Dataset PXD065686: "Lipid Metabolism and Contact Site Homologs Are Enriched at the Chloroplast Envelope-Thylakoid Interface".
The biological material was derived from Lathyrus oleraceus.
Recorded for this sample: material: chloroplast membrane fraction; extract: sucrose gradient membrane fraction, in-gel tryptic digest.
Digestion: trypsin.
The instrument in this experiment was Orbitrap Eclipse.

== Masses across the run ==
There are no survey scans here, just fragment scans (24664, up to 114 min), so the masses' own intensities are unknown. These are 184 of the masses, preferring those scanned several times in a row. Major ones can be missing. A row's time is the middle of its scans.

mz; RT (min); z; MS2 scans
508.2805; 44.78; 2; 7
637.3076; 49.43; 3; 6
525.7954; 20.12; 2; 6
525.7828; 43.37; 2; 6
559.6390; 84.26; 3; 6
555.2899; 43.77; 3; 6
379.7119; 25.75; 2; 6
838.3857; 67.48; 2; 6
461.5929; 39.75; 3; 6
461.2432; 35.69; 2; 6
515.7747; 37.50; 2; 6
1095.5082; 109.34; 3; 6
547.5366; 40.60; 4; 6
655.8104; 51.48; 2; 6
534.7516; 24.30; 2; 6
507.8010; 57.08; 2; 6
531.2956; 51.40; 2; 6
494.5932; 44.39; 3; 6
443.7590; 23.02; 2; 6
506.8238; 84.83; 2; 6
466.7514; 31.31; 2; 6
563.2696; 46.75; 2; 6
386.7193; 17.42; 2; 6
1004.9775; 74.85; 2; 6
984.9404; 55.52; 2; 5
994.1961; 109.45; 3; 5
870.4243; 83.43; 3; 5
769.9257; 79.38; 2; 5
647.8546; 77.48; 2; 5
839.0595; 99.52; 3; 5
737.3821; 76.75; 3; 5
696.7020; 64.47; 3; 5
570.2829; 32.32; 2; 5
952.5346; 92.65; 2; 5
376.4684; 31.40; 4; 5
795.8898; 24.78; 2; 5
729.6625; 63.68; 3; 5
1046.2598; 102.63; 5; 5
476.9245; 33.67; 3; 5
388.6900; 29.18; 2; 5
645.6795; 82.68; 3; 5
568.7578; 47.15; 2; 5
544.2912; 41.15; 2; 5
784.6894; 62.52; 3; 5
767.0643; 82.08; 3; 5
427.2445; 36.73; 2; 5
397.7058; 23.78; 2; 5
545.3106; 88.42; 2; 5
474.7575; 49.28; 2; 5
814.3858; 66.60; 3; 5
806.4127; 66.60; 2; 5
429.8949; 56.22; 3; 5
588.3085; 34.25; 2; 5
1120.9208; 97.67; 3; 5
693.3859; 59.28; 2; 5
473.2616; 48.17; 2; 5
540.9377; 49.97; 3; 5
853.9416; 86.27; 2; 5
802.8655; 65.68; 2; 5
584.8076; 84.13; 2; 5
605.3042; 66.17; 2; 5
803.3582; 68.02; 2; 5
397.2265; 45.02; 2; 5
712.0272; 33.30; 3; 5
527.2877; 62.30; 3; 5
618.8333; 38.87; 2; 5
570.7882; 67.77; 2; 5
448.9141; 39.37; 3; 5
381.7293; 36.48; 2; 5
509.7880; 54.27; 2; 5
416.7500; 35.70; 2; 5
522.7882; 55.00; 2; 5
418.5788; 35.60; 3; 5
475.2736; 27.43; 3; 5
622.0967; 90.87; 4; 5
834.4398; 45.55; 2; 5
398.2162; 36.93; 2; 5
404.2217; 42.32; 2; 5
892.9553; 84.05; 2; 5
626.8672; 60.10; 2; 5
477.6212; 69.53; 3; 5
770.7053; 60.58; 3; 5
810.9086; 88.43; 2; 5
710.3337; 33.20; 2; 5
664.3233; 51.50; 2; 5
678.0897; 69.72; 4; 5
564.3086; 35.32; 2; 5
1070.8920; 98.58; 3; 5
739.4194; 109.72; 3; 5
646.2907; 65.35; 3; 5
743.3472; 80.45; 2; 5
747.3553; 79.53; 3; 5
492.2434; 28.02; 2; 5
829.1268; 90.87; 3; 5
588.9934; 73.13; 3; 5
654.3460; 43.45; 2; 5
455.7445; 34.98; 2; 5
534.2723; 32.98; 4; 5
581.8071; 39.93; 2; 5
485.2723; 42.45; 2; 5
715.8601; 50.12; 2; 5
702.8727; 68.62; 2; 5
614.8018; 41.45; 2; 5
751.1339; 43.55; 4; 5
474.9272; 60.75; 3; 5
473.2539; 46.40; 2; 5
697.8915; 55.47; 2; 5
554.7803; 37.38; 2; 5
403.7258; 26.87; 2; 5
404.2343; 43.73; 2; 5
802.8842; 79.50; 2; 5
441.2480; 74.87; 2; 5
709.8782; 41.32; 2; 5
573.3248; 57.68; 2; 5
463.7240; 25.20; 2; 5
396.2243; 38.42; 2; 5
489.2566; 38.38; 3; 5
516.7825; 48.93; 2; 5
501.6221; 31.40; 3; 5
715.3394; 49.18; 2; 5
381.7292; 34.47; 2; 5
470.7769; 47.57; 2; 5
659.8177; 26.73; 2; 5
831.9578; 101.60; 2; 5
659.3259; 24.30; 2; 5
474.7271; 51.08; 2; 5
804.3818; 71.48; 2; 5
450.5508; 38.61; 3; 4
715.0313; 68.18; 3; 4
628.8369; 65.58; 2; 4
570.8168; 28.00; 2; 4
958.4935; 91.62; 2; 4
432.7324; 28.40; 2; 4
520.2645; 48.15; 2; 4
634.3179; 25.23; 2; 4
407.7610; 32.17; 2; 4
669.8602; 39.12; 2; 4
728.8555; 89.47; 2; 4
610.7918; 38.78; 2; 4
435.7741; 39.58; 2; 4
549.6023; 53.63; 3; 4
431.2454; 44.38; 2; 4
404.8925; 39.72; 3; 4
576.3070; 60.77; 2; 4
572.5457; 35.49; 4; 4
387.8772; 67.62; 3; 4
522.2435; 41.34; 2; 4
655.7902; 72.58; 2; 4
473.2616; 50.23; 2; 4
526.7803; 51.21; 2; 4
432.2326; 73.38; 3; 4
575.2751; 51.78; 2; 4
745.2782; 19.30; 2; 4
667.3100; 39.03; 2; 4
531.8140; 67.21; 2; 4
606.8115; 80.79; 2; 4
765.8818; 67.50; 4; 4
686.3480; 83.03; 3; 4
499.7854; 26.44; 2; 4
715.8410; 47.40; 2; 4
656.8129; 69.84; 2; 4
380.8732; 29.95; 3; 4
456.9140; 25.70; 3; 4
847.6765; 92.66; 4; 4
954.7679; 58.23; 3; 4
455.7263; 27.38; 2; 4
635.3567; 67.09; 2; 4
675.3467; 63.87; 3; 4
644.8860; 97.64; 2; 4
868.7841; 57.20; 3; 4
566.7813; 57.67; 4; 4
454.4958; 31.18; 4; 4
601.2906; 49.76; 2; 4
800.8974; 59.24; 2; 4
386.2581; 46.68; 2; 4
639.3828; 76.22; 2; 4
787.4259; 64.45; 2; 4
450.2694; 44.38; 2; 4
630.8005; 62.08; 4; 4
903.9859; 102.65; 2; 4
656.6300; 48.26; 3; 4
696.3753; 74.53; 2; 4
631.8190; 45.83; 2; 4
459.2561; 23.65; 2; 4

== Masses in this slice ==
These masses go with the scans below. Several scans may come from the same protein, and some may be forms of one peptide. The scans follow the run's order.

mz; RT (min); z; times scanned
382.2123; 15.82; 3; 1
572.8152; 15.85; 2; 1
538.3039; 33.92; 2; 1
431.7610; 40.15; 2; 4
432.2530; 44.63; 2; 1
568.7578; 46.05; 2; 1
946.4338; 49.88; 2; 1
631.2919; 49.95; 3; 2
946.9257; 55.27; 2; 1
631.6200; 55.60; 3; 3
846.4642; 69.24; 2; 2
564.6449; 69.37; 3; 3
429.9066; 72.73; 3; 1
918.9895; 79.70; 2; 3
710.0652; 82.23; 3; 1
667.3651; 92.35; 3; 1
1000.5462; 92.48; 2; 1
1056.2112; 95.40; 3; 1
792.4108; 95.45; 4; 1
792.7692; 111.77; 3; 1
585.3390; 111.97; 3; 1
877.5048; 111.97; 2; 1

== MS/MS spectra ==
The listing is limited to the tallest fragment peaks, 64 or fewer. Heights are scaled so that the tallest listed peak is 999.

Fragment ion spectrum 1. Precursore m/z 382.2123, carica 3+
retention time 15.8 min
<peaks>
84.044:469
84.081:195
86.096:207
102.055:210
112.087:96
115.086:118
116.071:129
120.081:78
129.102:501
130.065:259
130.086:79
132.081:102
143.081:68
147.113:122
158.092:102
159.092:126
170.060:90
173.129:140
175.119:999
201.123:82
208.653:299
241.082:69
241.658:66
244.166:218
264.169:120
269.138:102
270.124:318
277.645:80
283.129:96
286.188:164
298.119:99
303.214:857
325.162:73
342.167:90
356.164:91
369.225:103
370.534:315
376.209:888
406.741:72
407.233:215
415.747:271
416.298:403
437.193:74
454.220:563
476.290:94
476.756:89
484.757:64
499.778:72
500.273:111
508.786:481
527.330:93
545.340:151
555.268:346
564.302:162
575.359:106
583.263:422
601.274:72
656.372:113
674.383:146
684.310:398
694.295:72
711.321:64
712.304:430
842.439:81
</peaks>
Candidates, best first:
- QWREELKR: 0.99
Source protein: AIG1-type G domain-containing protein (KIW84_071688, A0A9D4VKW4)
Fragment matches: 84.044 is imm E-H2O, 84.081 is imm K-NH3, 86.096 is imm L/I, 102.055 is imm E, 112.087 is imm R-NH3, 158.092 is y1-NH3, 159.092 is imm W, 175.119 is y1, 208.653 is y3²⁺, 264.169 is y4-H2O²⁺, 286.188 is y2-NH3, 298.119 is b2-NH3, 303.214 is y2, 356.164 is b5-H2O²⁺, 376.209 is p-H2O³⁺, 406.741 is y6-H2O²⁺, 407.233 is y6-NH3²⁺, 415.747 is y6²⁺, 416.298 is y3, 454.220 is b3-NH3, 476.756 is b7-H2O²⁺, 499.778 is y7-H2O²⁺, 500.273 is y7-NH3²⁺, 508.786 is y7²⁺, 527.330 is y4-H2O, 545.340 is y4, 583.263 is b4-NH3, 601.274 is internal WREE, 656.372 is y5-H2O, 674.383 is y5, 711.321 is b5-H2O, 712.304 is b5-NH3

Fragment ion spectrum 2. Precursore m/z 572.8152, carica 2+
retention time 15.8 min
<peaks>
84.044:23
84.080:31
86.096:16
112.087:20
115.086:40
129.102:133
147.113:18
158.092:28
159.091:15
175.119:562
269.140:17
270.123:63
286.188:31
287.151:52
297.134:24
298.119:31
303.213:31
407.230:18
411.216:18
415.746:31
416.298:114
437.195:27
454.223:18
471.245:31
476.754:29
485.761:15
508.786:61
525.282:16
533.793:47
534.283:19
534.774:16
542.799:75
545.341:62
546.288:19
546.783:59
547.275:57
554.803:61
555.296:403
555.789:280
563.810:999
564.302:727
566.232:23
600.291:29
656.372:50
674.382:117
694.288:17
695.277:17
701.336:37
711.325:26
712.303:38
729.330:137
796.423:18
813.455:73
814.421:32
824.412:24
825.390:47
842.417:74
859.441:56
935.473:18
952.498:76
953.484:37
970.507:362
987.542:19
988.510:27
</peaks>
Same neutral mass as scan 1, at another charge and at about the same time. Shared peaks include scan 1's y1, y2, y3, y4, y5, y6²⁺ and y7²⁺.
Candidates, best first:
- QWREELKR: 0.99
Source protein: AIG1-type G domain-containing protein (KIW84_071688, A0A9D4VKW4)
Fragment matches: 84.044 is imm E-H2O, 84.080 is imm K-NH3, 86.096 is imm L/I, 112.087 is imm R-NH3, 158.092 is y1-NH3, 159.091 is imm W, 175.119 is y1, 286.188 is y2-NH3, 287.151 is a2, 297.134 is b2-H2O, 298.119 is b2-NH3, 303.213 is y2, 407.230 is y6-NH3²⁺, 415.746 is y6²⁺, 416.298 is y3, 454.223 is b3-NH3, 471.245 is b3, 476.754 is b7-H2O²⁺, 485.761 is b7²⁺, 508.786 is y7²⁺, 545.341 is y4, 563.810 is p-H2O²⁺, 564.302 is p-NH3²⁺, 600.291 is b4, 656.372 is y5-H2O, 674.382 is y5, 701.336 is a5, 711.325 is b5-H2O, 712.303 is b5-NH3, 729.330 is b5, 813.455 is y6-NH3, 814.421 is a6, 824.412 is b6-H2O, 825.390 is b6-NH3, 842.417 is b6, 952.498 is b7-H2O, 953.484 is b7-NH3, 970.507 is b7

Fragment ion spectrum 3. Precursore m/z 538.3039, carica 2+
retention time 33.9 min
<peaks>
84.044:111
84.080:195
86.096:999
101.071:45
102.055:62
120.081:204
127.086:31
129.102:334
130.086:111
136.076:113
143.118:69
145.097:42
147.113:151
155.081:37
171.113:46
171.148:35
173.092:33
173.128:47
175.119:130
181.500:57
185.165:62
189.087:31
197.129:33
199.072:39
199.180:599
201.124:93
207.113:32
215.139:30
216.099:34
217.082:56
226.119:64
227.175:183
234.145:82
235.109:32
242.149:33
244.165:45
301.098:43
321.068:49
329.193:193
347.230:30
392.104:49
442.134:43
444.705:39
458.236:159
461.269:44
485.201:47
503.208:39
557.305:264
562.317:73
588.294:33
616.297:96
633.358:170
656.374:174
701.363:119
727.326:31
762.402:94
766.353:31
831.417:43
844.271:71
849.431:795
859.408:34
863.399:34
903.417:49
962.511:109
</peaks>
Candidates, best first:
- ILSEATNISK: 0.99
Source protein: AIG1-type G domain-containing protein (KIW84_071688, A0A9D4VKW4)
Fragment matches: 84.044 is imm E-H2O, 84.080 is imm K-NH3, 86.096 is imm L/I, 102.055 is imm E, 129.102 is y1-H2O, 130.086 is y1-NH3, 145.097 is internal AT-CO, 147.113 is y1, 155.081 is internal AT-H2O, 173.092 is internal AT, 173.128 is internal LS-CO, 189.087 is internal SE-CO, 199.072 is internal SE-H2O, 199.180 is a2, 201.124 is internal LS, 216.099 is internal TN, 217.082 is internal SE, 227.175 is b2, 234.145 is y2, 347.230 is y3, 461.269 is y4, 562.317 is y5, 633.358 is y6, 762.402 is y7, 831.417 is y8-H2O, 849.431 is y8, 962.511 is y9

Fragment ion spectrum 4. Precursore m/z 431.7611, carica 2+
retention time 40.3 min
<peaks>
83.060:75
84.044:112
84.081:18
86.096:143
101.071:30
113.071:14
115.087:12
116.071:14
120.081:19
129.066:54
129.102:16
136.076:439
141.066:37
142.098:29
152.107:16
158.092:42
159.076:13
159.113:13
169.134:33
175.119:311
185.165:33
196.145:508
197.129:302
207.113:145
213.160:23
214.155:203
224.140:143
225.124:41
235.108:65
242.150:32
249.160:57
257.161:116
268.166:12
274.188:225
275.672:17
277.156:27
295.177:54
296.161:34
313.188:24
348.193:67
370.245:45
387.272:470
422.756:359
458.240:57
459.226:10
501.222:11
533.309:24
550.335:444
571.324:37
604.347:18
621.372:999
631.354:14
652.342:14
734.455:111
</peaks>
Candidates, best first:
- QLAYIVR: 0.99
Source protein: AIG1-type G domain-containing protein (KIW84_071688, A0A9D4VKW4)
Fragment matches: 84.044 is imm Q-NH3, 86.096 is imm L/I, 101.071 is a1, 136.076 is imm Y, 158.092 is y1-NH3, 175.119 is y1, 185.165 is internal IV-CO, 207.113 is internal AY-CO, 213.160 is internal IV, 214.155 is a2, 224.140 is b2-H2O, 225.124 is b2-NH3, 235.108 is internal AY, 242.150 is b2, 249.160 is internal YI-CO, 257.161 is y2-NH3, 274.188 is y2, 275.672 is y4²⁺, 277.156 is internal YI, 295.177 is b3-H2O, 296.161 is b3-NH3, 313.188 is b3, 348.193 is internal LAY, 370.245 is y3-NH3, 387.272 is y3, 422.756 is p-H2O²⁺, 458.240 is b4-H2O, 459.226 is b4-NH3, 533.309 is y4-NH3, 550.335 is y4, 571.324 is b5-H2O, 604.347 is y5-NH3, 621.372 is y5, 734.455 is y6

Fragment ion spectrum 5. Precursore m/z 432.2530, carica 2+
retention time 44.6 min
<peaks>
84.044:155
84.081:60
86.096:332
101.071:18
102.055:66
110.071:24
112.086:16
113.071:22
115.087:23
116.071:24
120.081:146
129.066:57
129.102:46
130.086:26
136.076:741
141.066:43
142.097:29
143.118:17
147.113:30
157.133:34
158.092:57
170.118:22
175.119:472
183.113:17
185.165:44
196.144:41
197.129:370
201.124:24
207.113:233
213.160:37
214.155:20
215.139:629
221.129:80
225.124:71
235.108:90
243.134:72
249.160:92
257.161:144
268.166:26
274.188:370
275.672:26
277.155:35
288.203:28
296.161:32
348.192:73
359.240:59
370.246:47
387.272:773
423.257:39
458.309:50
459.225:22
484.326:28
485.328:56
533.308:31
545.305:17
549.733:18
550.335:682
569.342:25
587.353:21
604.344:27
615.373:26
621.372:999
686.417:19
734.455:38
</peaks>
Relative to scan 4, this peptide measures about 0.98 Da heavier. The peaks in common include that scan's y1, y2, y3, y4, y4²⁺, y5 and y6. Shifted by that mass: scan 4's b2 to 243.134.
Candidates, best first:
- Q[Deamidated]LAYIVR: 0.99
Source protein: AIG1-type G domain-containing protein (KIW84_071688, A0A9D4VKW4)
Fragment matches: 86.096 is imm L/I, 102.055 is a1, 112.086 is imm R-NH3, 136.076 is imm Y, 158.092 is y1-NH3, 175.119 is y1, 185.165 is internal IV-CO, 207.113 is internal AY-CO, 213.160 is internal IV, 215.139 is a2, 225.124 is b2-H2O, 235.108 is internal AY, 243.134 is b2, 249.160 is internal YI-CO, 257.161 is y2-NH3, 274.188 is y2, 275.672 is y4²⁺, 277.155 is internal YI, 296.161 is b3-H2O, 348.192 is internal LAY, 370.246 is y3-NH3, 387.272 is y3, 459.225 is b4-H2O, 533.308 is y4-NH3, 550.335 is y4, 604.344 is y5-NH3, 621.372 is y5, 734.455 is y6

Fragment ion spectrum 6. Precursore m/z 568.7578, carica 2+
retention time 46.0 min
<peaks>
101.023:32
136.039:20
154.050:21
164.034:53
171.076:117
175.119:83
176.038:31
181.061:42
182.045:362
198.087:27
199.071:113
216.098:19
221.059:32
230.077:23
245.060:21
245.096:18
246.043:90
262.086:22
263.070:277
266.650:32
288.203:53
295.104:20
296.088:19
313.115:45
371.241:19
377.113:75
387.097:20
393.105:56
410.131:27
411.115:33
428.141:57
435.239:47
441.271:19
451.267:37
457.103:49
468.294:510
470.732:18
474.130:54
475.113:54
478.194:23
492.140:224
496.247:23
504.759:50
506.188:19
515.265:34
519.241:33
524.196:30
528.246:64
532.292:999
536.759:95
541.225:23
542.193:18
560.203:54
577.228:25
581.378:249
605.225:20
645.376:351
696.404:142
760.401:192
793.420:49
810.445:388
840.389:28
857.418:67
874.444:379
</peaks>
Candidates, best first:
- DM[Oxidation]NDLPM[Oxidation]LR: 0.99
Source protein: AIG1-type G domain-containing protein (KIW84_071688, A0A9D4VKW4)
Fragment matches: 175.119 is y1, 199.071 is b2-CH4SO, 230.077 is internal ND, 245.060 is b2-H2O, 245.096 is internal PM[Oxidation], 262.086 is internal M[Oxidation]N, 263.070 is b2, 266.650 is y4²⁺, 288.203 is y2, 313.115 is b3-CH4SO, 371.241 is y3-CH4SO, 377.113 is b3, 428.141 is b4-CH4SO, 435.239 is y3, 468.294 is y4-CH4SO, 474.130 is b4-H2O, 475.113 is b4-NH3, 492.140 is b4, 515.265 is y4-NH3, 532.292 is y4, 536.759 is p-CH4SO²⁺, 541.225 is b5-CH4SO, 577.228 is a5, 581.378 is y5-CH4SO, 605.225 is b5, 645.376 is y5, 696.404 is y6-CH4SO, 760.401 is y6, 810.445 is y7-CH4SO, 857.418 is y7-NH3, 874.444 is y7

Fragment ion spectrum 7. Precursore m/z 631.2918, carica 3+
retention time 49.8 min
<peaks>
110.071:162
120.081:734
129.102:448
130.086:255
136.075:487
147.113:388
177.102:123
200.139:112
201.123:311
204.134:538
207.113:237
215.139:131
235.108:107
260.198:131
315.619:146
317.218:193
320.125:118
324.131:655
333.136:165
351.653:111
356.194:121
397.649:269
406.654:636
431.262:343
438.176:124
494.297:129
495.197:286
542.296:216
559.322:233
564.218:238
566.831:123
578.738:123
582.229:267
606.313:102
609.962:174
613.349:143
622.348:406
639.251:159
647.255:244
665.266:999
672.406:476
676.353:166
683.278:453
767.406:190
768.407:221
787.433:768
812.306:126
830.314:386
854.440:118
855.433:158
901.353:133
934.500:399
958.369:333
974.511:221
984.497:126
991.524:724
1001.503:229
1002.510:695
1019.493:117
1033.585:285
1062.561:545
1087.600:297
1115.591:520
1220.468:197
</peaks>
Candidates, best first:
- HGENGSTM[Oxidation]AGFDIQNIGK: 0.99
Source protein: AIG1-type G domain-containing protein (KIW84_071688, A0A9D4VKW4)
Fragment matches: 110.071 is imm H, 120.081 is imm F, 129.102 is y1-H2O, 130.086 is y1-NH3, 147.113 is y1, 204.134 is y2, 317.218 is y3, 320.125 is internal GFD, 324.131 is b3, 333.136 is b7-H2O²⁺, 356.194 is internal IQN, 406.654 is b8-H2O²⁺, 431.262 is y4, 438.176 is b4, 495.197 is b5, 542.296 is y5-NH3, 559.322 is y5, 564.218 is b6-H2O, 582.229 is b6, 609.962 is p-CH4SO³⁺, 665.266 is b7-H2O, 672.406 is y6, 683.278 is b7, 787.433 is y7, 812.306 is b8-H2O, 830.314 is b8, 901.353 is b9, 934.500 is y8, 958.369 is b10, 991.524 is y9, 1062.561 is y10, 1220.468 is b12
Probably co-isolated: EVAVRPDSFIK (2+), giving 260.198 is y2, 494.297 is y4, 767.406 is b7, 854.440 is b8, 1001.503 is b9

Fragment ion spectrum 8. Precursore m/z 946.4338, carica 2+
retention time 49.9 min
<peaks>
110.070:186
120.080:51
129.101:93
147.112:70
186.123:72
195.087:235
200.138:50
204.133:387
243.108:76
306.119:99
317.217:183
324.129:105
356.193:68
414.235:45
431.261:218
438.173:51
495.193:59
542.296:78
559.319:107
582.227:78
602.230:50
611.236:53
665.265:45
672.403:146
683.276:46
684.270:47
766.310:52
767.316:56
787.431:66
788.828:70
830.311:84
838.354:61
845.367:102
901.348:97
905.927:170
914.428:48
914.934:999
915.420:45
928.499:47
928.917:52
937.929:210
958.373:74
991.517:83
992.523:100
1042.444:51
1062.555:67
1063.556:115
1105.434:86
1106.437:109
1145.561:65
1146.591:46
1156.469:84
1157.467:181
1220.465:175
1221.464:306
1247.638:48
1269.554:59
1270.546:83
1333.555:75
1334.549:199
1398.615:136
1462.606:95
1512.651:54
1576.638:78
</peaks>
The same neutral mass as scan 7, in a different charge state and at about the same time. Shared peaks include scan 7's y2, y3, y4, y5, y6, y7, y9 and y10.
Candidates, best first:
- HGENGSTM[Oxidation]AGFDIQNIGK: 0.99
Source protein: AIG1-type G domain-containing protein (KIW84_071688, A0A9D4VKW4)
Fragment matches: 110.070 is imm H, 120.080 is imm F, 129.101 is y1-H2O, 147.112 is y1, 186.123 is y2-H2O, 195.087 is b2, 204.133 is y2, 243.108 is internal QN, 306.119 is b3-H2O, 317.217 is y3, 324.129 is b3, 356.193 is internal IQN, 414.235 is y4-NH3, 431.261 is y4, 438.173 is b4, 495.193 is b5, 542.296 is y5-NH3, 559.319 is y5, 582.227 is b6, 602.230 is b12-NH3²⁺, 665.265 is b7-H2O, 672.403 is y6, 683.276 is b7, 766.310 is b8-CH4SO, 787.431 is y7, 830.311 is b8, 901.348 is b9, 914.428 is p-CH4SO²⁺, 937.929 is p-NH3²⁺, 958.373 is b10, 991.517 is y9, 992.523 is y9 13C, 1062.555 is y10, 1105.434 is b11, 1106.437 is b11 13C, 1156.469 is b12-CH4SO, 1220.465 is b12, 1269.554 is b13-CH4SO, 1333.555 is b13

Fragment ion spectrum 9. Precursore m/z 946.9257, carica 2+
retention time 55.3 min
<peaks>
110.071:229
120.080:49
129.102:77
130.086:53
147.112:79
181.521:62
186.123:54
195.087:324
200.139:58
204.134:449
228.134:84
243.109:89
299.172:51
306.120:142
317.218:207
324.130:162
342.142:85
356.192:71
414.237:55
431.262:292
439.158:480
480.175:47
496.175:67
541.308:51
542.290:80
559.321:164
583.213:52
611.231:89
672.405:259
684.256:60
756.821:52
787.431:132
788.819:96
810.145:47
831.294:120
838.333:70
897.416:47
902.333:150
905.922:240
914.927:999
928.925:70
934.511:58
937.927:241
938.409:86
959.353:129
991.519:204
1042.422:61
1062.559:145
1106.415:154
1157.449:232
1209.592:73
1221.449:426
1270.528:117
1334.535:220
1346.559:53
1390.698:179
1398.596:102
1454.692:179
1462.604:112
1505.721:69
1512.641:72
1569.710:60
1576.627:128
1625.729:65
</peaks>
Candidates, best first:
- HGENGSTM[Oxidation]AGFDIQDIGK: 0.90
Source protein: AIG1-type G domain-containing protein (KIW84_071688, A0A9D4VKW4) (or a close relative)
Fragment matches: 110.071 is imm H, 120.080 is imm F, 129.102 is y1-H2O, 130.086 is y1-NH3, 147.112 is y1, 186.123 is y2-H2O, 195.087 is b2, 204.134 is y2, 306.120 is b3-H2O, 317.218 is y3, 324.130 is b3, 414.237 is y4-H2O, 542.290 is y5-H2O, 788.819 is b15²⁺, 914.927 is p-CH4SO²⁺, 937.927 is p-H2O²⁺, 938.409 is p-NH3²⁺, 1505.721 is y15-CH4SO, 1512.641 is b15-CH4SO, 1569.710 is y15, 1576.627 is b15

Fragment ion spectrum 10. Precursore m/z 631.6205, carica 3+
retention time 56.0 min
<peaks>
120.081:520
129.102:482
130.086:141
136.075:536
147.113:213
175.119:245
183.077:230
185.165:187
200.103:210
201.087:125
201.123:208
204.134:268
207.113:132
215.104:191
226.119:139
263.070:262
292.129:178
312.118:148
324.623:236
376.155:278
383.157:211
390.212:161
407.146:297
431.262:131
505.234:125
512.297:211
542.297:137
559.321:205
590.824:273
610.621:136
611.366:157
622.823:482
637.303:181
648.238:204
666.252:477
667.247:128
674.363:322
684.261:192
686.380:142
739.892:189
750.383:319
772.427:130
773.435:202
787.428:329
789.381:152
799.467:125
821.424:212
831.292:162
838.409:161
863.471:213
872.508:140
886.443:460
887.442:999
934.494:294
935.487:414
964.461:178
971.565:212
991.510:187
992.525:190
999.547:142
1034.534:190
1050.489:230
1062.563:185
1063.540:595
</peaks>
Against scan 7, the neutral mass is about 0.99 Da heavier. The peaks in common include scan 7's y1, y2, y4, y5, y7, y8, y9 and y10. Moved by the same mass: scan 7's b7 to 684.261, b8 to 831.292.
Candidates, best first:
- HGEN[Deamidated]GSTM[Oxidation]AGFDIQNIGK: 0.85
Source protein: AIG1-type G domain-containing protein (KIW84_071688, A0A9D4VKW4)
Fragment matches: 120.081 is imm F, 129.102 is y1-H2O, 130.086 is y1-NH3, 147.113 is y1, 204.134 is y2, 407.146 is b8-H2O²⁺, 431.262 is y4, 542.297 is y5-NH3, 559.321 is y5, 666.252 is b7-H2O, 684.261 is b7, 787.428 is y7, 831.292 is b8, 934.494 is y8, 991.510 is y9, 1062.563 is y10

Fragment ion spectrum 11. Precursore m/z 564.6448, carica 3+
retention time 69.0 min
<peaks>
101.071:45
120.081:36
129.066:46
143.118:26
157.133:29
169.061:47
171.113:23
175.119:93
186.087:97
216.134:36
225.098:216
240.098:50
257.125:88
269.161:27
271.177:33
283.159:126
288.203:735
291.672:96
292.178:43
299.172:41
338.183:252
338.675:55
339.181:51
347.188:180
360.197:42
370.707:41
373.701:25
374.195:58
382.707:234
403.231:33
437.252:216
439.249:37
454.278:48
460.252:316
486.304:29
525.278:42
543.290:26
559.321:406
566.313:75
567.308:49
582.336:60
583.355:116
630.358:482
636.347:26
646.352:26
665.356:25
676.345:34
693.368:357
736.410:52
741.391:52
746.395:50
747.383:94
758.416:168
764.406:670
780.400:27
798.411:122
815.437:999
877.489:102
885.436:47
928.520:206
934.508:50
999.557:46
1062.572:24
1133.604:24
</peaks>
Candidates, best first:
- SHIVQQAIGQAVGDLR: 0.99
Source protein: AIG1-type G domain-containing protein (KIW84_071688, A0A9D4VKW4)
Fragment matches: 101.071 is imm Q, 143.118 is internal IG-CO, 171.113 is internal IG, 175.119 is y1, 186.087 is internal GQ, 225.098 is b2, 257.125 is internal QQ, 271.177 is y2-NH3, 283.159 is b5²⁺, 288.203 is y2, 299.172 is internal IGQ, 338.183 is b3, 338.675 is b6-NH3²⁺, 347.188 is b6²⁺, 370.707 is y7-H2O²⁺, 373.701 is b7-H2O²⁺, 374.195 is b7-NH3²⁺, 382.707 is b7²⁺, 403.231 is y3, 437.252 is b4, 439.249 is b8²⁺, 460.252 is y4, 559.321 is y5, 567.308 is b11²⁺, 630.358 is y6, 636.347 is b13-H2O²⁺, 676.345 is b6-NH3, 693.368 is b6, 736.410 is a7, 741.391 is y7-NH3, 746.395 is b7-H2O, 747.383 is b7-NH3, 758.416 is y7, 764.406 is b7, 798.411 is y8-NH3, 815.437 is y8, 877.489 is b8, 928.520 is y9, 934.508 is b9, 999.557 is y10, 1062.572 is b10, 1133.604 is b11

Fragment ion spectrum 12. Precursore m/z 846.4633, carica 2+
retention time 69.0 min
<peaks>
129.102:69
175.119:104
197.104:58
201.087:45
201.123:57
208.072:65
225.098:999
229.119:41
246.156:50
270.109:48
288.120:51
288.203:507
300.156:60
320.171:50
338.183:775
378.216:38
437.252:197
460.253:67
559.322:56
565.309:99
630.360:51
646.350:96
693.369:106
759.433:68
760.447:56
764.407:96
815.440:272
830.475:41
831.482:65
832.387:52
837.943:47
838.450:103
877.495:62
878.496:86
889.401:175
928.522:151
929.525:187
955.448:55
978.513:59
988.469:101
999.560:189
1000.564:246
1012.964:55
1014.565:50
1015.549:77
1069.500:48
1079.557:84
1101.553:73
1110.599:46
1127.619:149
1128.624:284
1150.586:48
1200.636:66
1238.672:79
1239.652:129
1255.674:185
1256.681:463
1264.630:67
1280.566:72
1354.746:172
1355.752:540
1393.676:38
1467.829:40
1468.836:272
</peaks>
The same neutral mass as scan 11, in a different charge state and at about the same time. The peaks in common include scan 11's y1, y2, y4, y5, y6, y8, y9 and y10.
Candidates, best first:
- SHIVQQAIGQAVGDLR: 0.99
Source protein: AIG1-type G domain-containing protein (KIW84_071688, A0A9D4VKW4)
Fragment matches: 175.119 is y1, 197.104 is a2, 201.123 is internal DL-CO, 225.098 is b2, 229.119 is internal DL, 288.203 is y2, 320.171 is b3-H2O, 338.183 is b3, 437.252 is b4, 460.253 is y4, 559.322 is y5, 565.309 is b5, 630.360 is y6, 693.369 is b6, 764.407 is b7, 815.440 is y8, 837.943 is p-NH3²⁺, 877.495 is b8, 928.522 is y9, 999.560 is y10, 1110.599 is y11-NH3, 1127.619 is y11, 1255.674 is y12, 1354.746 is y13, 1467.829 is y14

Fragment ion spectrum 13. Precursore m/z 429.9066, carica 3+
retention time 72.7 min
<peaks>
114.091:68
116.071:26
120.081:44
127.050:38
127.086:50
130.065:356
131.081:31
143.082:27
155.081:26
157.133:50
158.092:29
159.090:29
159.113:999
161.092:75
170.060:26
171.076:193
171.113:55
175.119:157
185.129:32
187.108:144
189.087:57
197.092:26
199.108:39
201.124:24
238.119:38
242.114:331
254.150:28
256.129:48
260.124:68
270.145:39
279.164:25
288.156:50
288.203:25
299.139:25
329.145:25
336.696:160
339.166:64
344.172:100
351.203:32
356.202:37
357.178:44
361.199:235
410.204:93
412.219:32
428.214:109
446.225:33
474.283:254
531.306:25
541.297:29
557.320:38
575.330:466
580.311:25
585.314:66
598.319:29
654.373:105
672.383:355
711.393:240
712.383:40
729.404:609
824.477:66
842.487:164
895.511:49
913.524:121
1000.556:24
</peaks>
Candidates, best first:
- SVTSALGPTIWR: 0.99
Source protein: AIG1-type G domain-containing protein (KIW84_071688, A0A9D4VKW4)
Fragment matches: 127.086 is internal GP-CO, 155.081 is internal GP, 157.133 is internal AL-CO, 158.092 is y1-NH3, 159.090 is imm W, 159.113 is a2, 161.092 is internal TS-CO, 171.076 is internal TS-H2O, 171.113 is internal LG, 175.119 is y1, 185.129 is internal AL, 187.108 is b2, 189.087 is internal TS, 199.108 is internal PT, 201.124 is internal VT, 238.119 is internal GPT-H2O, 242.114 is internal TSA-H2O, 256.129 is internal GPT, 260.124 is internal TSA, 270.145 is b3-H2O, 279.164 is y4-H2O²⁺, 288.156 is b3, 336.696 is y5²⁺, 344.172 is y2-NH3, 356.202 is y6-H2O²⁺, 357.178 is b4-H2O, 361.199 is y2, 428.214 is b5-H2O, 446.225 is b5, 474.283 is y3, 541.297 is b6-H2O, 557.320 is y4-H2O, 575.330 is y4, 598.319 is b7-H2O, 654.373 is y5-H2O, 672.383 is y5, 711.393 is y6-H2O, 712.383 is y6-NH3, 729.404 is y6, 824.477 is y7-H2O, 842.487 is y7, 895.511 is y8-H2O, 913.524 is y8, 1000.556 is y9

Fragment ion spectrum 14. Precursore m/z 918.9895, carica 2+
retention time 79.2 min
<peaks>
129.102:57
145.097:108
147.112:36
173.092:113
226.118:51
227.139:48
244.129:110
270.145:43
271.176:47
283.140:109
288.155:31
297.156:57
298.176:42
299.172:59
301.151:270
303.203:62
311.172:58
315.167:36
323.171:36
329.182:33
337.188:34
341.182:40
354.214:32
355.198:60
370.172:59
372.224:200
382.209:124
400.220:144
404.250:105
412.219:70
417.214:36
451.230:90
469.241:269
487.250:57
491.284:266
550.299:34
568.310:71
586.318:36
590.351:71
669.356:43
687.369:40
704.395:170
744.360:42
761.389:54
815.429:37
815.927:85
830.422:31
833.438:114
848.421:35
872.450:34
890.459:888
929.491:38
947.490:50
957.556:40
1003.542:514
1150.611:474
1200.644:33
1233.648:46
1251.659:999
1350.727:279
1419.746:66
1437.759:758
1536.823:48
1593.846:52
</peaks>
Candidates, best first:
- TAAGVSVTFLGENVSTGVK: 0.99
Source protein: AIG1-type G domain-containing protein (KIW84_071688, A0A9D4VKW4)
Fragment matches: 129.102 is y1-H2O, 145.097 is a2, 147.112 is y1, 173.092 is b2, 226.118 is b3-H2O, 244.129 is b3, 270.145 is internal SVT-H2O, 283.140 is b4-H2O, 288.155 is internal SVT, 299.172 is internal AAGV, 301.151 is b4, 303.203 is y3, 315.167 is internal AGVS, 372.224 is a5, 382.209 is b5-H2O, 400.220 is b5, 404.250 is y4, 469.241 is b6-H2O, 487.250 is b6, 491.284 is y5, 568.310 is b7-H2O, 586.318 is b7, 590.351 is y6, 669.356 is b8-H2O, 687.369 is b8, 704.395 is y7, 815.429 is y8-H2O, 833.438 is y8, 872.450 is y9-H2O, 890.459 is y9, 1003.542 is y10, 1150.611 is y11, 1233.648 is y12-H2O, 1251.659 is y12, 1350.727 is y13, 1419.746 is y14-H2O, 1437.759 is y14, 1536.823 is y15, 1593.846 is y16

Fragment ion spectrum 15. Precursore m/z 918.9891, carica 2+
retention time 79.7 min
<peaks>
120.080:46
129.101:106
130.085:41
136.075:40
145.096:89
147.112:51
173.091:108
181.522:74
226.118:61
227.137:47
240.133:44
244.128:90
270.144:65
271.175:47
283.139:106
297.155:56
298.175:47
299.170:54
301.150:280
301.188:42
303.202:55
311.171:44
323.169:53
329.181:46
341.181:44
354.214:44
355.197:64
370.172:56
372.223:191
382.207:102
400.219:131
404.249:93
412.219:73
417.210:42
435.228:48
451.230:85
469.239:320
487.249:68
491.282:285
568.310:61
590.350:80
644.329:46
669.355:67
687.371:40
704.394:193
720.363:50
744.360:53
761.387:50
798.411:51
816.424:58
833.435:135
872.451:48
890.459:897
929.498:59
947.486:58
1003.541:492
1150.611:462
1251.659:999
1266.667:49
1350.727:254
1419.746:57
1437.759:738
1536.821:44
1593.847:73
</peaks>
The same precursor as scan 14 and at about the same time. Shared peaks include scan 14's y9, y10, y11, y12, y13, y14, y15 and y16.
Candidates, best first:
- TAAGVSVTFLGENVSTGVK: 0.99
Source protein: AIG1-type G domain-containing protein (KIW84_071688, A0A9D4VKW4)
Fragment matches: 120.080 is imm F, 129.101 is y1-H2O, 130.085 is y1-NH3, 145.096 is a2, 147.112 is y1, 173.091 is b2, 226.118 is b3-H2O, 244.128 is b3, 283.139 is b4-H2O, 299.170 is internal AAGV, 301.150 is b4, 303.202 is y3, 372.223 is a5, 382.207 is b5-H2O, 400.219 is b5, 404.249 is y4, 469.239 is b6-H2O, 487.249 is b6, 491.282 is y5, 568.310 is b7-H2O, 590.350 is y6, 669.355 is b8-H2O, 687.371 is b8, 704.394 is y7, 816.424 is b9-H2O, 833.435 is y8, 872.451 is y9-H2O, 890.459 is y9, 929.498 is b10-H2O, 1003.541 is y10, 1150.611 is y11, 1251.659 is y12, 1350.727 is y13, 1419.746 is y14-H2O, 1437.759 is y14, 1536.821 is y15, 1593.847 is y16

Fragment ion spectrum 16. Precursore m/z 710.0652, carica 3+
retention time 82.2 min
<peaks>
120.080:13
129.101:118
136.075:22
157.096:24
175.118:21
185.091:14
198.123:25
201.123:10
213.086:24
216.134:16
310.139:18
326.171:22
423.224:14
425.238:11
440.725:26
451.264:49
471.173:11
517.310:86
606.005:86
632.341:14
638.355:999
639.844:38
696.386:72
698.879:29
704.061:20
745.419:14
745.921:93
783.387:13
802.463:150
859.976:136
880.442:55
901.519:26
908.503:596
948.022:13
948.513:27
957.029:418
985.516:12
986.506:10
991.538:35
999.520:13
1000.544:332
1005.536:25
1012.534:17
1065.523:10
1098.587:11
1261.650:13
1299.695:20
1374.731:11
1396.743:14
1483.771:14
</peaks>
Candidates, best first:
- KSPPDIVLYVDRLDLQTR: 0.99
Source protein: AIG1-type G domain-containing protein (KIW84_071688, A0A9D4VKW4)
Fragment matches: 136.075 is imm Y, 157.096 is b3²⁺, 175.118 is y1, 185.091 is internal SP, 198.123 is b2-H2O, 213.086 is internal PD, 216.134 is b2, 310.139 is internal PPD, 326.171 is internal PDI, 423.224 is internal PPDI, 425.238 is internal PDIV, 451.264 is y7²⁺, 517.310 is y4, 606.005 is y15³⁺, 632.341 is y5, 638.355 is b6, 639.844 is y10²⁺, 696.386 is y11²⁺, 704.061 is p-H2O³⁺, 745.419 is y6, 745.921 is y12²⁺, 802.463 is y13²⁺, 859.976 is y14²⁺, 901.519 is y7, 908.503 is y15²⁺, 948.022 is y16-H2O²⁺, 948.513 is y16-NH3²⁺, 957.029 is y16²⁺, 991.538 is y17-H2O²⁺, 999.520 is y8-NH3, 1000.544 is y17²⁺, 1098.587 is y9-NH3, 1261.650 is y10-NH3, 1374.731 is y11-NH3

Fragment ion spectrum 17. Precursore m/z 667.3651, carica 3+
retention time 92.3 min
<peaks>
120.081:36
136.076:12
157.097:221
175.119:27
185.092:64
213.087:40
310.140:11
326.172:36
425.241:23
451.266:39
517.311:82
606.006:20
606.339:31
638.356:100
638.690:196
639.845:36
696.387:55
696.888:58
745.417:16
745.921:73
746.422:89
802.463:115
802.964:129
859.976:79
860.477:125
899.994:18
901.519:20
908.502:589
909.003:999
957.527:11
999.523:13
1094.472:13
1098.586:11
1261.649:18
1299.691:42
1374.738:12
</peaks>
Relative to scan 16, this peptide measures about 128.10 Da lighter. Shared peaks include that scan's y7²⁺, y10²⁺, y11²⁺, y12²⁺, y13²⁺, y14²⁺, y15²⁺ and y15³⁺.
Candidates, best first:
- SPPDIVLYVDRLDLQTR: 0.99
Source protein: AIG1-type G domain-containing protein (KIW84_071688, A0A9D4VKW4)
Fragment matches: 136.076 is imm Y, 157.097 is a2, 175.119 is y1, 185.092 is b2, 213.087 is internal PD, 310.140 is internal PPD, 326.172 is internal PDI, 425.241 is internal PDIV, 451.266 is y7²⁺, 517.311 is y4, 606.006 is y15³⁺, 606.339 is y15³⁺ 13C, 638.356 is y16³⁺, 638.690 is y16³⁺ 13C, 639.845 is y10²⁺, 696.387 is y11²⁺, 696.888 is y11²⁺ 13C, 745.417 is y6, 745.921 is y12²⁺, 746.422 is y12²⁺ 13C, 802.463 is y13²⁺, 802.964 is y13²⁺ 13C, 859.976 is y14²⁺, 860.477 is y14²⁺ 13C, 899.994 is y15-NH3²⁺, 901.519 is y7, 908.502 is y15²⁺, 909.003 is y15²⁺ 13C, 999.523 is y8-NH3, 1098.586 is y9-NH3, 1261.649 is y10-NH3, 1374.738 is y11-NH3

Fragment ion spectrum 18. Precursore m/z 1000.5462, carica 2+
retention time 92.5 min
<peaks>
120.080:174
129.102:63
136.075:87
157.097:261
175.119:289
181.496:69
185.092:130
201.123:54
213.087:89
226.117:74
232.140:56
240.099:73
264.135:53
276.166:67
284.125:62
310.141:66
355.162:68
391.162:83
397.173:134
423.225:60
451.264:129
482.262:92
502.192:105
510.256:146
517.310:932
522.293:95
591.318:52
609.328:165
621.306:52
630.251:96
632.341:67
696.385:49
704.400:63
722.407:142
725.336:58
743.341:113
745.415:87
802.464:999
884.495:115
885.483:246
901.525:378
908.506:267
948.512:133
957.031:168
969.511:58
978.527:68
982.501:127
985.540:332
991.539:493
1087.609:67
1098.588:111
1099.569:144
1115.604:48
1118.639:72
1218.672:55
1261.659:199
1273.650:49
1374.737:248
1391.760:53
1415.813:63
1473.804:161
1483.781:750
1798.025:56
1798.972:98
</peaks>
Same neutral mass as scan 17, in a different charge state and at about the same time. The peaks in common include scan 17's b2, y1, y4, y6, y7, y11²⁺, y13²⁺ and y15²⁺.
Candidates, best first:
- SPPDIVLYVDRLDLQTR: 0.99
Source protein: AIG1-type G domain-containing protein (KIW84_071688, A0A9D4VKW4)
Fragment matches: 136.075 is imm Y, 157.097 is a2, 175.119 is y1, 185.092 is b2, 213.087 is internal PD, 264.135 is b3-H2O, 276.166 is y2, 310.141 is internal PPD, 397.173 is b4, 423.225 is internal PPDI, 482.262 is a5, 510.256 is b5, 517.310 is y4, 522.293 is internal PPDIV, 591.318 is b6-H2O, 609.328 is b6, 632.341 is y5, 696.385 is y11²⁺, 704.400 is b7-H2O, 722.407 is b7, 745.415 is y6, 802.464 is y13²⁺, 884.495 is y7-NH3, 885.483 is b8, 901.525 is y7, 908.506 is y15²⁺, 948.512 is y16-NH3²⁺, 957.031 is y16²⁺, 991.539 is p-H2O²⁺, 1098.588 is y9-NH3, 1099.569 is b10, 1115.604 is y9, 1261.659 is y10-NH3, 1374.737 is y11-NH3, 1391.760 is y11, 1473.804 is y12-NH3, 1483.781 is b13, 1798.972 is y15-NH3

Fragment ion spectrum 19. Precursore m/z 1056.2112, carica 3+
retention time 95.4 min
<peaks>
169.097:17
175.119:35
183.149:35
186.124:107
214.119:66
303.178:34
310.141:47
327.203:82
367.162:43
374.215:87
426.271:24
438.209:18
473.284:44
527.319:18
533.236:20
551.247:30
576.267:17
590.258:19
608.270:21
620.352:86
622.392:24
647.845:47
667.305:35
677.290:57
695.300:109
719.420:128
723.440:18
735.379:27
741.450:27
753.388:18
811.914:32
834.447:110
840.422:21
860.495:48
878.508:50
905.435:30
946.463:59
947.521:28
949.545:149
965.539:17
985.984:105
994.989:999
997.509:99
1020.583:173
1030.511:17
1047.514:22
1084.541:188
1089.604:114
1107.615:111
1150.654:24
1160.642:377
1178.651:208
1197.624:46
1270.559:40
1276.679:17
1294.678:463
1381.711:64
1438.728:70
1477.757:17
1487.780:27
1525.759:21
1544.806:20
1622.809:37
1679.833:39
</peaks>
Candidates, best first:
- NVIVTLTHAASAPPDGPSGSPLSYDVFVAQR: 0.99
Source protein: AIG1-type G domain-containing protein (KIW84_071688, A0A9D4VKW4)
Fragment matches: 169.097 is internal AP, 175.119 is y1, 186.124 is a2, 214.119 is b2, 303.178 is y2, 310.141 is internal PPD, 327.203 is b3, 367.162 is internal PPDG, 374.215 is y3, 426.271 is b4, 473.284 is y4, 527.319 is b5, 551.247 is internal PPDGPS, 576.267 is internal PLSYD, 620.352 is y5, 622.392 is b6-H2O, 647.845 is y11²⁺, 719.420 is y6, 723.440 is b7-H2O, 741.450 is b7, 811.914 is y15²⁺, 834.447 is y7, 840.422 is y16²⁺, 860.495 is b8-H2O, 878.508 is b8, 946.463 is y18²⁺, 949.545 is b9, 985.984 is y19-H2O²⁺, 994.989 is y19²⁺, 997.509 is y8, 1020.583 is b10, 1030.511 is y20²⁺, 1084.541 is y9, 1089.604 is b11-H2O, 1107.615 is b11, 1150.654 is a12, 1160.642 is b12-H2O, 1178.651 is b12, 1197.624 is y10, 1276.679 is y11-H2O, 1294.678 is y11, 1381.711 is y12, 1438.728 is y13, 1487.780 is b15, 1525.759 is y14, 1544.806 is b16, 1622.809 is y15, 1679.833 is y16

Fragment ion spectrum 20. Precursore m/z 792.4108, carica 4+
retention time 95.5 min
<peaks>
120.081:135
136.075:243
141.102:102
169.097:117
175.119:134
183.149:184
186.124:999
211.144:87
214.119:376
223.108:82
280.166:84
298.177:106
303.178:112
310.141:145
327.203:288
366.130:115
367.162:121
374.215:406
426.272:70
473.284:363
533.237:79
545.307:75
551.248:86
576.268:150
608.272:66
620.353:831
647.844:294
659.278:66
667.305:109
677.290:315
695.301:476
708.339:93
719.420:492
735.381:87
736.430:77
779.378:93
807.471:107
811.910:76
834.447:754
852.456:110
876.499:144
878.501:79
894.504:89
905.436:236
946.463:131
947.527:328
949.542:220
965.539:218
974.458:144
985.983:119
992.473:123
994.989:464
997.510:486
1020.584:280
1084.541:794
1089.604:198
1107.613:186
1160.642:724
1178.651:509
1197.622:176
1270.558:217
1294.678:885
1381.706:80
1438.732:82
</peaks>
Same neutral mass as scan 19, at another charge and at about the same time. The peaks in common include scan 19's y10, y11, y11²⁺, y12, y13, y15²⁺, y18²⁺ and y19²⁺.
Candidates, best first:
- NVIVTLTHAASAPPDGPSGSPLSYDVFVAQR: 0.99
Source protein: AIG1-type G domain-containing protein (KIW84_071688, A0A9D4VKW4)
Fragment matches: 120.081 is imm F, 136.075 is imm Y, 141.102 is internal AP-CO, 169.097 is internal AP, 175.119 is y1, 183.149 is internal PL-CO, 186.124 is a2, 211.144 is internal PL, 214.119 is b2, 280.166 is internal SPL-H2O, 298.177 is internal SPL, 303.178 is y2, 310.141 is internal PPD, 327.203 is b3, 366.130 is internal SYD, 367.162 is internal PPDG, 374.215 is y3, 426.272 is b4, 473.284 is y4, 545.307 is b11-H2O²⁺, 551.248 is internal PPDGPS, 576.268 is internal PLSYD, 620.353 is y5, 647.844 is y11²⁺, 719.420 is y6, 811.910 is y15²⁺, 834.447 is y7, 878.501 is b8, 946.463 is y18²⁺, 949.542 is b9, 985.983 is y19-H2O²⁺, 994.989 is y19²⁺, 997.510 is y8, 1020.584 is b10, 1084.541 is y9, 1089.604 is b11-H2O, 1107.613 is b11, 1160.642 is b12-H2O, 1178.651 is b12, 1197.622 is y10, 1294.678 is y11, 1381.706 is y12, 1438.732 is y13

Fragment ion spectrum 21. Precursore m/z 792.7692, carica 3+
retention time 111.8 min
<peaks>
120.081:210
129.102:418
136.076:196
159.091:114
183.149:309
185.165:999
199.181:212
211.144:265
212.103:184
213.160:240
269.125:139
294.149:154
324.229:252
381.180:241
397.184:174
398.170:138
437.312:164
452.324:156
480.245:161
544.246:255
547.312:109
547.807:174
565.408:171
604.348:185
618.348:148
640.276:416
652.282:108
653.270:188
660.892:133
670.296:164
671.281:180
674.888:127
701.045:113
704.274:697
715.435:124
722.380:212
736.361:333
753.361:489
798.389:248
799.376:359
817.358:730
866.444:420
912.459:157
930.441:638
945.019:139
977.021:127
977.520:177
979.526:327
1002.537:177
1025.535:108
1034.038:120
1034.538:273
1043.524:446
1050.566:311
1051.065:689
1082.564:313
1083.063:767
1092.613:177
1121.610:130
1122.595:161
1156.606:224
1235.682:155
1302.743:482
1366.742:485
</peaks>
Candidates, best first:
- VLPNGQSWKPLLLLLC[Carbamidomethyl]YSM[Oxidation]K: 0.99
Source protein: AIG1-type G domain-containing protein (KIW84_071688, A0A9D4VKW4)
Fragment matches: 129.102 is y1-H2O, 136.076 is imm Y, 159.091 is imm W, 185.165 is a2, 213.160 is b2, 269.125 is internal PNG, 294.149 is y2, 324.229 is internal PLL, 381.180 is y3, 397.184 is internal PNGQ, 437.312 is internal PLLL, 452.324 is internal KPLL, 480.245 is y4-CH4SO, 544.246 is y4, 640.276 is y5-CH4SO, 670.296 is internal PNGQSW, 704.274 is y5, 753.361 is y6-CH4SO, 817.358 is y6, 866.444 is y7-CH4SO, 930.441 is y7, 945.019 is y16-CH4SO²⁺, 977.021 is y16²⁺, 977.520 is y16²⁺ 13C, 979.526 is y8-CH4SO, 1034.038 is y17²⁺, 1034.538 is y17²⁺ 13C, 1043.524 is y8, 1050.566 is y18-CH4SO²⁺, 1051.065 is y18-CH4SO²⁺ 13C, 1082.564 is y18²⁺, 1083.063 is y18²⁺ 13C, 1092.613 is y9-CH4SO, 1156.606 is y9, 1302.743 is y11-CH4SO, 1366.742 is y11

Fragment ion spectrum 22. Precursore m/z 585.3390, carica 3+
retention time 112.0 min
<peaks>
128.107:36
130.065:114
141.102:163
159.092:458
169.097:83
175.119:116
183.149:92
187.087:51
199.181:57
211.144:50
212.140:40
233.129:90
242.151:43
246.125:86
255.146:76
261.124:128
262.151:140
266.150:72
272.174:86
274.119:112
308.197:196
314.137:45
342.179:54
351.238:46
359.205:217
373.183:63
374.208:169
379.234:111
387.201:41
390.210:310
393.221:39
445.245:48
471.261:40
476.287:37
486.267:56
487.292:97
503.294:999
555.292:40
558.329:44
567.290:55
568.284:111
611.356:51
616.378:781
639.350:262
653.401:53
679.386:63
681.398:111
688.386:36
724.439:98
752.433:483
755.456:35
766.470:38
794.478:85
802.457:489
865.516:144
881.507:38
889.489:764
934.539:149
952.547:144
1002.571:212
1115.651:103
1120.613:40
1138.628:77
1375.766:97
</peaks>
Candidates, best first:
- APPLPYLLSWLLQSR: 0.99
Source protein: AIG1-type G domain-containing protein (KIW84_071688, A0A9D4VKW4)
Fragment matches: 141.102 is a2, 159.092 is imm W, 169.097 is b2, 175.119 is y1, 183.149 is internal PL-CO, 211.144 is internal PL, 233.129 is internal PY-CO, 242.151 is internal LQ, 246.125 is internal SW-CO, 261.124 is internal PY, 262.151 is y2, 266.150 is b3, 274.119 is internal SW, 308.197 is internal PPL, 351.238 is a4, 373.183 is y3-NH3, 374.208 is internal LPY, 379.234 is b4, 387.201 is internal LSW, 390.210 is y3, 393.221 is y6-NH3²⁺, 445.245 is y7²⁺, 471.261 is internal PLPY, 476.287 is b5, 486.267 is y4-NH3, 487.292 is internal LPYL, 503.294 is y4, 558.329 is y9²⁺, 611.356 is a6, 616.378 is y5, 639.350 is b6, 679.386 is y11-H2O²⁺, 681.398 is internal PPLPYL, 688.386 is y11²⁺, 724.439 is a7, 752.433 is b7, 802.457 is y6, 865.516 is b8, 889.489 is y7, 934.539 is b9-H2O, 952.547 is b9, 1002.571 is y8, 1115.651 is y9, 1120.613 is b10-H2O, 1138.628 is b10, 1375.766 is y11

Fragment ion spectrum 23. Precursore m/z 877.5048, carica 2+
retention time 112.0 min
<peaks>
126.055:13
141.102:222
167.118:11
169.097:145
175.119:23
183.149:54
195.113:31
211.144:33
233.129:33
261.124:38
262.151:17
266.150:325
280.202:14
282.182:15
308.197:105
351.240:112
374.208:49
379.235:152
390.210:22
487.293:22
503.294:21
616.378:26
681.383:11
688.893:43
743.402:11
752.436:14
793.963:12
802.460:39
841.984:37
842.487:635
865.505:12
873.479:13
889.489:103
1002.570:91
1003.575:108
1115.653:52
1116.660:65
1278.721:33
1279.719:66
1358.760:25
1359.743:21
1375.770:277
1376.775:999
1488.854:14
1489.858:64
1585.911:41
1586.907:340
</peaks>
The same neutral mass as scan 22, in a different charge state and at about the same time. Shared peaks include scan 22's y3, y4, y5, y6, y7, y8, y9 and y11.
Candidates, best first:
- APPLPYLLSWLLQSR: 0.99
Source protein: AIG1-type G domain-containing protein (KIW84_071688, A0A9D4VKW4)
Fragment matches: 141.102 is a2, 169.097 is b2, 175.119 is y1, 262.151 is y2, 266.150 is b3, 308.197 is internal PPL, 351.240 is a4, 374.208 is internal LPY, 379.235 is b4, 390.210 is y3, 487.293 is internal LPYL, 503.294 is y4, 616.378 is y5, 752.436 is b7, 802.460 is y6, 841.984 is y14²⁺, 889.489 is y7, 1002.570 is y8, 1003.575 is y8 13C, 1115.653 is y9, 1116.660 is y9 13C, 1278.721 is y10, 1358.760 is y11-NH3, 1375.770 is y11, 1488.854 is y12, 1585.911 is y13

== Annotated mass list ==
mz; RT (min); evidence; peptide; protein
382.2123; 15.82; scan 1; QWREELKR; AIG1-type G domain-containing protein (A0A9D4VKW4)
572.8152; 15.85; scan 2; QWREELKR; AIG1-type G domain-containing protein (A0A9D4VKW4)
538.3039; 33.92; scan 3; ILSEATNISK; AIG1-type G domain-containing protein (A0A9D4VKW4)
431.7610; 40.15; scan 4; QLAYIVR; AIG1-type G domain-containing protein (A0A9D4VKW4)
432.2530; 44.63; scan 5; Q[Deamidated]LAYIVR; AIG1-type G domain-containing protein (A0A9D4VKW4)
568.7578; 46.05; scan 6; DM[Oxidation]NDLPM[Oxidation]LR; AIG1-type G domain-containing protein (A0A9D4VKW4)
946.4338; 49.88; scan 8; HGENGSTM[Oxidation]AGFDIQNIGK; AIG1-type G domain-containing protein (A0A9D4VKW4)
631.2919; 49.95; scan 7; HGENGSTM[Oxidation]AGFDIQNIGK; AIG1-type G domain-containing protein (A0A9D4VKW4)
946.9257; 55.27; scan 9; HGENGSTM[Oxidation]AGFDIQDIGK; AIG1-type G domain-containing protein (A0A9D4VKW4) (or a close relative)
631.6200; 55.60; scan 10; HGEN[Deamidated]GSTM[Oxidation]AGFDIQNIGK; AIG1-type G domain-containing protein (A0A9D4VKW4)
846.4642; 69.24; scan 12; SHIVQQAIGQAVGDLR; AIG1-type G domain-containing protein (A0A9D4VKW4)
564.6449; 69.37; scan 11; SHIVQQAIGQAVGDLR; AIG1-type G domain-containing protein (A0A9D4VKW4)
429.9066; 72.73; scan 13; SVTSALGPTIWR; AIG1-type G domain-containing protein (A0A9D4VKW4)
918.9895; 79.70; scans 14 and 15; TAAGVSVTFLGENVSTGVK; AIG1-type G domain-containing protein (A0A9D4VKW4)
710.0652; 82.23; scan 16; KSPPDIVLYVDRLDLQTR; AIG1-type G domain-containing protein (A0A9D4VKW4)
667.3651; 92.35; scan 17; SPPDIVLYVDRLDLQTR; AIG1-type G domain-containing protein (A0A9D4VKW4)
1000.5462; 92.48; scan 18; SPPDIVLYVDRLDLQTR; AIG1-type G domain-containing protein (A0A9D4VKW4)
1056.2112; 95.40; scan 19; NVIVTLTHAASAPPDGPSGSPLSYDVFVAQR; AIG1-type G domain-containing protein (A0A9D4VKW4)
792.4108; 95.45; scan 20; NVIVTLTHAASAPPDGPSGSPLSYDVFVAQR; AIG1-type G domain-containing protein (A0A9D4VKW4)
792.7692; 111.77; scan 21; VLPNGQSWKPLLLLLC[Carbamidomethyl]YSM[Oxidation]K; AIG1-type G domain-containing protein (A0A9D4VKW4)
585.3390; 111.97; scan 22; APPLPYLLSWLLQSR; AIG1-type G domain-containing protein (A0A9D4VKW4)
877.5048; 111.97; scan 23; APPLPYLLSWLLQSR; AIG1-type G domain-containing protein (A0A9D4VKW4)

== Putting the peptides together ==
- Scans 1, 2, 3, 4, 5, 6, 7, 8, 9, 10, 11, 12, 13, 14, 15, 16, 17, 18, 19, 20, 21, 22 and 23: 14 peptides of AIG1-type G domain-containing protein (KIW84_071688, A0A9D4VKW4). These scans cover residues 907-992, 1020-1049, 1066-1080, 1155-1162, 1280-1304 and 1317-1335 of its 1467 residues. 1 of the peptides could also come from a close relative.